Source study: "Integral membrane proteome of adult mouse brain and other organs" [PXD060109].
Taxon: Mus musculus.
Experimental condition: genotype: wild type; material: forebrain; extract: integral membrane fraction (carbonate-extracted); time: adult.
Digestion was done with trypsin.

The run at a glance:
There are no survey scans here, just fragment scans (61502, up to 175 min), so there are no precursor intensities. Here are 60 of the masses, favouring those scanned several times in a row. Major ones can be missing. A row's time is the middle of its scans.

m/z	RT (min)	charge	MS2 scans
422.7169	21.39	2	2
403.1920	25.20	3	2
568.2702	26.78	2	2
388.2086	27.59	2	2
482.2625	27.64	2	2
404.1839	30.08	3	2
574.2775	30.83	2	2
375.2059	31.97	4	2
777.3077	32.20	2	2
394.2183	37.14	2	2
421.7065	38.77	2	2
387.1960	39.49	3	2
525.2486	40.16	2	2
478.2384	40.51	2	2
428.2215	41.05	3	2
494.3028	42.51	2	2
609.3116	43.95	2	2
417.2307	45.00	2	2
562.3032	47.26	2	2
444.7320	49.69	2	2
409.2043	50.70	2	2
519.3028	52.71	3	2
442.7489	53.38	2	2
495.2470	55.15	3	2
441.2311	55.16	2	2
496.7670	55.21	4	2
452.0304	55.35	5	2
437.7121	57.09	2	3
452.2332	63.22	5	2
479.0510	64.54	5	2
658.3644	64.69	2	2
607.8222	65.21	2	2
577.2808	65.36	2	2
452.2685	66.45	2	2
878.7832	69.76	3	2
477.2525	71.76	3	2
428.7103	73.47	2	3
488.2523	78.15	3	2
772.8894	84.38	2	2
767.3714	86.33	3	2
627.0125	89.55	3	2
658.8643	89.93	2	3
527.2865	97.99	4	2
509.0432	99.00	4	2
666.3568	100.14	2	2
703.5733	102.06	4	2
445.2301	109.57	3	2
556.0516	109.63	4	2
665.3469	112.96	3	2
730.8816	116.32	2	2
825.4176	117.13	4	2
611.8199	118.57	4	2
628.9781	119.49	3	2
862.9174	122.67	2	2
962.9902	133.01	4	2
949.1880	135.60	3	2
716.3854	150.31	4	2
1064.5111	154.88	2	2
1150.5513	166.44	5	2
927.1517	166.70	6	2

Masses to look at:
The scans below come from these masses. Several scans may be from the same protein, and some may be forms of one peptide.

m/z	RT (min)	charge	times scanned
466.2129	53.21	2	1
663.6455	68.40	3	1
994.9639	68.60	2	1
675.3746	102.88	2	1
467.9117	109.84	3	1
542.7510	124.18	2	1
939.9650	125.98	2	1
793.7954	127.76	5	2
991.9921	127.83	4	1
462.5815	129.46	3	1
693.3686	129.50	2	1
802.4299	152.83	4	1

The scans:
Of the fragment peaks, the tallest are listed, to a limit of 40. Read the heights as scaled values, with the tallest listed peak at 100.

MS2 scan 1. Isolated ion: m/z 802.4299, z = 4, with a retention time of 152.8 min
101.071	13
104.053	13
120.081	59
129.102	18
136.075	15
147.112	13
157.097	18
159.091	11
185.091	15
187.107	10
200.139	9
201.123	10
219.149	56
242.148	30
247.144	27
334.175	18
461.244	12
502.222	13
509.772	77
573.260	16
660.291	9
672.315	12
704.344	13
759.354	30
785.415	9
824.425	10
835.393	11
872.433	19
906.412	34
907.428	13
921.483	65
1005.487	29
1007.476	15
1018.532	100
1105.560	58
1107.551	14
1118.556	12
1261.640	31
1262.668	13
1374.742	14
Assignment: FVSPLC(+57.02)MAVLTTASIIQLGVSPPGYSAWIK
Reliability: highly likely
Annotated peaks:
147.112 y1 +K
824.425 y7
921.483 y8 +P
461.244 y8++
1018.532 y9 +P
509.772 y9++
1105.560 y10 +S
1261.640 y12 +GV
1374.742 y13 +L
247.144 b2 +FV
334.175 b3 +S
704.344 b6 +PLC(+57.02)
835.393 b7 +M
906.412 b8 +A
1005.487 b9 +V
1118.556 b10 +L
129.102 y1-H2O
219.149 a2
157.097 internal GV
185.091 internal SP
187.107 internal VS
201.123 internal SI
242.148 internal IQ
672.315 internal PLC(+57.02)MAV
101.071 Imm-Q
104.053 Imm-M
120.081 Imm-F
136.075 Imm-Y
159.091 Imm-W

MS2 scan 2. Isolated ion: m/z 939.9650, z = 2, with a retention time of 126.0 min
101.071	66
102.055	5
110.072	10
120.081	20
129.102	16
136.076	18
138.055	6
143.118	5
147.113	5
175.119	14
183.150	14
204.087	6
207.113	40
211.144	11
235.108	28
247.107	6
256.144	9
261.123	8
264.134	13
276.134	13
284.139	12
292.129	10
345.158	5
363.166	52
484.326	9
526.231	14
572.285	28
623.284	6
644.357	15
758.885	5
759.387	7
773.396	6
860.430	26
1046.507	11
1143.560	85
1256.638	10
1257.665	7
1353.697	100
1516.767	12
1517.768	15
Assignment: SFQYPLPWSEC(+57.02)PVIR
Reliability: almost certain
Annotated peaks:
175.119 y1 +R
484.326 y4 +PVI
644.357 y5 +C(+57.02)
773.396 y6 +E
860.430 y7 +S
1046.507 y8 +W
1143.560 y9 +P
572.285 y9++
1256.638 y10 +L
1353.697 y11 +P
1516.767 y12 +Y
758.885 y12++
235.108 b2 +SF
363.166 b3 +Q
526.231 b4 +Y
623.284 b5 +P
345.158 b3-H2O
207.113 a2
183.150 internal PL-CO
211.144 internal PL
256.144 internal PW-CO
261.123 internal YP
264.134 internal QY-CO
276.134 internal FQ
284.139 internal PW
292.129 internal QY
101.071 Imm-Q
102.055 Imm-E
120.081 Imm-F
136.076 Imm-Y
759.387 y12++ isotope
1517.768 y12 isotope

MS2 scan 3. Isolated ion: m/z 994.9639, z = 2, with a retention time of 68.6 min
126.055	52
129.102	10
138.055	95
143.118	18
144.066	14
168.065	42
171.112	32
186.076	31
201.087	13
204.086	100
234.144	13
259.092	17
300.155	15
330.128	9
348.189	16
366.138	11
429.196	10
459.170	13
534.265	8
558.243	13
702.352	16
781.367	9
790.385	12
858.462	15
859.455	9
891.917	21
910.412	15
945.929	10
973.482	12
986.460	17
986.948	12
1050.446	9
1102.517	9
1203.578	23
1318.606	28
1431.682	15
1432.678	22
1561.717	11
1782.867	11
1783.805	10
Assignment: VAEEELDTEDRPAWNSK
Reliability: almost certain
Annotated peaks:
234.144 y2 +SK
348.189 y3 +N
534.265 y4 +W
702.352 y6 +PA
858.462 y7 +R
973.482 y8 +D
1102.517 y9 +E
1203.578 y10 +T
1318.606 y11 +D
1431.682 y12 +L
171.112 b2 +VA
300.155 b3 +E
429.196 b4 +E
558.243 b5 +E
129.102 y1-H2O
143.118 a2
986.460 precursor-NH3++
330.128 internal AEE
459.170 internal AEEE
1432.678 y12 isotope

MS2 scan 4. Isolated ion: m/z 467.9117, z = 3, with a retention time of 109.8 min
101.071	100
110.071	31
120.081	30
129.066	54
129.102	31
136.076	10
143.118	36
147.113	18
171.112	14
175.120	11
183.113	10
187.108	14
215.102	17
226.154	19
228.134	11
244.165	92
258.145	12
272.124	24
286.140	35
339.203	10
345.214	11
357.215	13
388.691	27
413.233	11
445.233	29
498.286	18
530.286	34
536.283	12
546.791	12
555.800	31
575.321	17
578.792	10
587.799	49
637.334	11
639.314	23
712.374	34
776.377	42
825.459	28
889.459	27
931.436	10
Assignment: GAVDGILHM(+15.99)FTPK
Reliability: almost certain
Annotated peaks:
147.113 y1 +K
244.165 y2 +P
345.214 y3 +T
639.314 y5 +M(+15.99)F
776.377 y6 +H
388.691 y6++
889.459 y7 +L
445.233 y7++
530.286 y9++ +GI
587.799 y10++ +D
637.334 y11++ +V
129.066 b2 +GA
228.134 b3 +V
129.102 y1-H2O
226.154 y2-H2O
575.321 y5-CH4SO
712.374 y6-CH4SO
825.459 y7-CH4SO
413.233 y7-CH4SO++
498.286 y9-CH4SO++
555.800 y10-CH4SO++
578.792 y10-H2O++
101.071 a2
143.118 internal AV-CO
171.112 internal AV
187.108 internal VD-CO
215.102 internal VD
272.124 internal VDG
286.140 internal AVD
110.071 Imm-H
120.081 Imm-F

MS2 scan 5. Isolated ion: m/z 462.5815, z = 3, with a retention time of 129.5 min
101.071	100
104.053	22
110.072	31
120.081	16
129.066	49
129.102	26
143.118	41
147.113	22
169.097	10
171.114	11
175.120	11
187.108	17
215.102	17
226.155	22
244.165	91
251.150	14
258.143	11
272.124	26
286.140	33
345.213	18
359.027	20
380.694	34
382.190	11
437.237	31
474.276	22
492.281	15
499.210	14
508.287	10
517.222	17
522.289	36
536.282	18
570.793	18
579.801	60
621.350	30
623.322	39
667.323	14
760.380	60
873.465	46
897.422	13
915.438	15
Compared with scan 4, this peptide measures about 15.99 Da lighter. The peaks in common include scan 4's b2, y1, y2 and y3. Moved by the same mass, divided by the ion's charge: that scan's y5 to 623.322, y6 to 760.380, y6++ to 380.694, y7 to 873.465, y7++ to 437.237.
Assignment: GAVDGILHMFTPK
Reliability: almost certain
Annotated peaks:
147.113 y1 +K
244.165 y2 +P
345.213 y3 +T
492.281 y4 +F
623.322 y5 +M
760.380 y6 +H
380.694 y6++
873.465 y7 +L
437.237 y7++
522.289 y9++ +GI
579.801 y10++ +D
129.066 b2 +GA
129.102 y1-H2O
226.155 y2-H2O
570.793 y10-H2O++
101.071 a2
143.118 internal AV-CO
171.114 internal AV
187.108 internal VD-CO
215.102 internal VD
251.150 internal LH
272.124 internal VDG
286.140 internal AVD
382.190 internal LHM
517.222 internal HMFT
104.053 Imm-M
110.072 Imm-H
120.081 Imm-F

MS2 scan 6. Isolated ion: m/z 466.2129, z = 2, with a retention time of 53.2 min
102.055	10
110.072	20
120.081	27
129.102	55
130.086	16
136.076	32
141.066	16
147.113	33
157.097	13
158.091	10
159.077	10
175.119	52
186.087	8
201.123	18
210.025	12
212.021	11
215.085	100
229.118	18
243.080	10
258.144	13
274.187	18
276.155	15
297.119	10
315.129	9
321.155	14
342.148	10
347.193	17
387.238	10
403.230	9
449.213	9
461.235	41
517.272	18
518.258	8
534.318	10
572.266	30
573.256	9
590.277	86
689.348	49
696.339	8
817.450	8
Assignment: C(+39.99)VVENAEK
Reliability: more likely than not
Annotated peaks:
147.113 y1 +K
276.155 y2 +E
347.193 y3 +A
461.235 y4 +N
590.277 y5 +E
689.348 y6 +V
243.080 b2 +C(+39.99)V
342.148 b3 +V
129.102 y1-H2O
130.086 y1-NH3
258.144 y2-H2O
572.266 y5-H2O
573.256 y5-NH3
215.085 a2
158.091 internal NA-CO
186.087 internal NA
201.123 internal VE-CO
229.118 internal VE
297.119 internal ENA-H2O
315.129 internal ENA
102.055 Imm-E

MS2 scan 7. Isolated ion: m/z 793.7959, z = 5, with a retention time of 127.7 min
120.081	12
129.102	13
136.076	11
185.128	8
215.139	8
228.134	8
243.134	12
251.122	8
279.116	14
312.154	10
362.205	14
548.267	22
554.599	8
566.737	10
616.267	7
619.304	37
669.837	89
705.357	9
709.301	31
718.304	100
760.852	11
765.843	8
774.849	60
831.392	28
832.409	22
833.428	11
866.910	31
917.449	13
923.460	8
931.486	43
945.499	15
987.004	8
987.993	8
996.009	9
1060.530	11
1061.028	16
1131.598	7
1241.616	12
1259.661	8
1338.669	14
Assignment: EHSNEHVTESVADLLALEEPVDYKQSVLNVAGETGGK
Reliability: highly likely
Annotated peaks:
362.205 y4
548.267 y6 +GE
619.304 y7 +A
832.409 y9 +NV
945.499 y10 +L
1131.598 y12 +SV
1259.661 y13 +Q
833.428 y16++ +DYK
931.486 y18++ +PV
996.009 y19++ +E
1060.530 y20++ +E
718.304 b13++
774.849 b14++ +L
831.392 b15++ +L
554.599 b15+++
866.910 b16++ +A
923.460 b17++ +L
129.102 y1-H2O
987.004 y19-H2O++
566.737 b10-H2O++
616.267 b11-H2O++
709.301 b13-H2O++
765.843 b14-H2O++
185.128 internal LA
215.139 internal LE-CO
228.134 internal LN
243.134 internal LE
312.154 internal PVD
136.076 Imm-Y
1061.028 y20++ isotope

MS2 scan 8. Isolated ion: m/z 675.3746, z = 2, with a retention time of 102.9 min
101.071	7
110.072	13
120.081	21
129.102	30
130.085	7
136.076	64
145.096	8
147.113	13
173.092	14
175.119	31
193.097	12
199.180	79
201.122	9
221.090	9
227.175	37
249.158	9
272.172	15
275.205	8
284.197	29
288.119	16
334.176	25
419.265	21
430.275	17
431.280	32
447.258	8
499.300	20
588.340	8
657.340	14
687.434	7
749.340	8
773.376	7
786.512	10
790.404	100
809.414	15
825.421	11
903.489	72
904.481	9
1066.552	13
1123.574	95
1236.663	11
Assignment: ILGYLN(+0.98)SNVLSR
Reliability: about even
Alternative assignments: ILGYLNSN(+0.98)VLSR [less likely]
The site of the modification is ambiguous.
Annotated peaks (top candidate):
175.119 y1 +R
588.340 y5
790.404 y7 +N(+0.98)S
903.489 y8 +L
1066.552 y9 +Y
1123.574 y10 +G
1236.663 y11 +L
227.175 b2 +IL
284.197 b3 +G
447.258 b4 +Y
773.376 y7-NH3
199.180 a2
419.265 a4
193.097 internal GY-CO
201.122 internal LS
221.090 internal GY
334.176 internal LGY
136.076 Imm-Y

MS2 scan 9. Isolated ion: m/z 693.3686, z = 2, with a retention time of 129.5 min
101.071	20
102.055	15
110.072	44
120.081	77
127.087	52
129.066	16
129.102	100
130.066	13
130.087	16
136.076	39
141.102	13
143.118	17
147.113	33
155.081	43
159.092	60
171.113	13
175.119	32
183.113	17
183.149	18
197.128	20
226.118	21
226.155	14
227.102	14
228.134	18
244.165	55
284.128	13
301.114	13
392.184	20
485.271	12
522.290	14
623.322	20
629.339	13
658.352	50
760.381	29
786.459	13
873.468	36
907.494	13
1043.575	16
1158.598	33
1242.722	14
Same neutral mass as scan 5, at another charge and at about the same time. Shared peaks include that scan's b2, y1, y2, y5, y6, y7 and y9++.
Assignment: GAVDGILHMFTPK
Reliability: almost certain
Annotated peaks:
147.113 y1 +K
244.165 y2 +P
623.322 y5 +MFT
760.381 y6 +H
873.468 y7 +L
1043.575 y9 +GI
522.290 y9++
1158.598 y10 +D
629.339 y11++ +V
129.066 b2 +GA
228.134 b3 +V
129.102 y1-H2O
130.087 y1-NH3
226.155 y2-H2O
485.271 y8-NH3++
101.071 a2
143.118 internal AV-CO
171.113 internal AV
110.072 Imm-H
120.081 Imm-F

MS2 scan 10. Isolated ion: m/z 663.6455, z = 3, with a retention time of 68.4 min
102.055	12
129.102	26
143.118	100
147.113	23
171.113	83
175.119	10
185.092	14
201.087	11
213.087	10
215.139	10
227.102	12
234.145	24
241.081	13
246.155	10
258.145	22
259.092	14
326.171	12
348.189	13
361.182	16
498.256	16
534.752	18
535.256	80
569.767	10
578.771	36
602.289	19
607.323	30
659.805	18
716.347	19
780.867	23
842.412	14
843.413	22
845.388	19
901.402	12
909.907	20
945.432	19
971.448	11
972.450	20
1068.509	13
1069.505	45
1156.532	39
Same neutral mass as scan 3, at another charge and at about the same time. Shared peaks include that scan's b2, y2 and y3.
Assignment: VAEEELDTEDRPAWNSK
Reliability: almost certain
Annotated peaks:
147.113 y1 +K
234.145 y2 +S
348.189 y3 +N
602.289 y10++
659.805 y11++ +D
716.347 y12++ +L
780.867 y13++ +E
845.388 y14++ +E
909.907 y15++ +E
945.432 y16++ +A
171.113 b2 +VA
129.102 y1-H2O
901.402 y15-NH3++
143.118 a2
201.087 internal AE
241.081 internal EE-H2O
259.092 internal EE
102.055 Imm-E
Probable co-eluting peptide: AVSPENMVTYSK (2+), giving b3 258.145, y4 498.256, y7 842.412, y8 971.448, y9 1068.509

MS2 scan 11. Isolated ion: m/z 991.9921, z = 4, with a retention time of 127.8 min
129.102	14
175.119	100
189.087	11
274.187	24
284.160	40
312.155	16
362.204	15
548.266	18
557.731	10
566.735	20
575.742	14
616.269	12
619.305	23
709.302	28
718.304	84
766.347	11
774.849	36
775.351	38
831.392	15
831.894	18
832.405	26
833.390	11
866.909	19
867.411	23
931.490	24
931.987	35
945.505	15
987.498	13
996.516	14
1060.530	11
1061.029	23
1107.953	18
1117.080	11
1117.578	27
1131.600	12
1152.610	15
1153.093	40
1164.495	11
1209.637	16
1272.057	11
The same neutral mass as scan 7, at another charge and at about the same time. Recurring here: that scan's y4, y6, y7, y9, y10, y12, y18++ and y20++.
Assignment: EHSNEHVTESVADLLALEEPVDYKQSVLNVAGETGGK
Reliability: highly likely
Annotated peaks:
362.204 y4
548.266 y6 +GE
619.305 y7 +A
832.405 y9 +NV
945.505 y10 +L
1131.600 y12 +SV
931.490 y18++
1060.530 y20++ +EE
1117.080 y21++ +L
575.742 b10++
718.304 b13++ +VAD
774.849 b14++ +L
831.392 b15++ +L
866.909 b16++ +A
129.102 y1-H2O
566.735 b10-H2O++
616.269 b11-H2O++
709.302 b13-H2O++
766.347 b14-NH3++
987.498 precursor-H2O++++
312.155 internal PVD
775.351 b14++ isotope
831.894 b15++ isotope
867.411 b16++ isotope
931.987 y18++ isotope
1061.029 y20++ isotope
1117.578 y21++ isotope

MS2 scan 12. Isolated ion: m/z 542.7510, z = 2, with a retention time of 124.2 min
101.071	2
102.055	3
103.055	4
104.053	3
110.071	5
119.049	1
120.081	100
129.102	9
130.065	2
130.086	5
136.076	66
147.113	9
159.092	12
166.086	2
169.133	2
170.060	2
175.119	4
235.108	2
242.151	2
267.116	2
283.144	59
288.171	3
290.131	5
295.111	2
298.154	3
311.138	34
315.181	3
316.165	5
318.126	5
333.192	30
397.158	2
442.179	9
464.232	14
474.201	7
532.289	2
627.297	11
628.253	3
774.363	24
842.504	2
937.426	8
Assignment: FYFYMWK
Reliability: almost certain
Annotated peaks:
147.113 y1 +K
333.192 y2 +W
464.232 y3 +M
627.297 y4 +Y
774.363 y5 +F
937.426 y6 +Y
311.138 b2 +FY
129.102 y1-H2O
130.086 y1-NH3
315.181 y2-H2O
316.165 y2-NH3
283.144 a2
267.116 internal YM-CO
290.131 internal MW-CO
295.111 internal YM
318.126 internal MW
442.179 internal FYM
474.201 internal YFY
628.253 internal FYMW
104.053 Imm-M
120.081 Imm-F
136.076 Imm-Y
159.092 Imm-W

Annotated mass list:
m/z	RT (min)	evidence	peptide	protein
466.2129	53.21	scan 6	C(+39.99)VVENAEK (uncertain)	Slc6a17, if the peptide is right
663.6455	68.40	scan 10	VAEEELDTEDRPAWNSK	Slc6a17
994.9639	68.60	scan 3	VAEEELDTEDRPAWNSK	Slc6a17
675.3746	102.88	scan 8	ILGYLN(+0.98)SNVLSR (site uncertain)	Slc6a17
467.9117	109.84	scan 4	GAVDGILHM(+15.99)FTPK	Slc6a17
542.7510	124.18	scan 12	FYFYMWK	Slc6a17
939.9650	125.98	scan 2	SFQYPLPWSEC(+57.02)PVIR	Slc6a17
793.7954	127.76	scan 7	EHSNEHVTESVADLLALEEPVDYKQSVLNVAGETGGK	Slc6a17
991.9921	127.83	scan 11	EHSNEHVTESVADLLALEEPVDYKQSVLNVAGETGGK	Slc6a17
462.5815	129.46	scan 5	GAVDGILHMFTPK	Slc6a17
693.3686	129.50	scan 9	GAVDGILHMFTPK	Slc6a17
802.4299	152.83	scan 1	FVSPLC(+57.02)MAVLTTASIIQLGVSPPGYSAWIK	Slc6a17

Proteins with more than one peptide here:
- Scans 1, 2, 3, 4, 5, 7, 8, 9, 10, 11 and 12: 7 peptides of Sodium-dependent neutral amino acid transporter SLC6A17 (Slc6a17, Q8BJI1). These scans cover residues 11-47, 50-66, 171-185, 276-288, 374-385 and 567-603 of its 727 residues. Scan 6 may belong here too.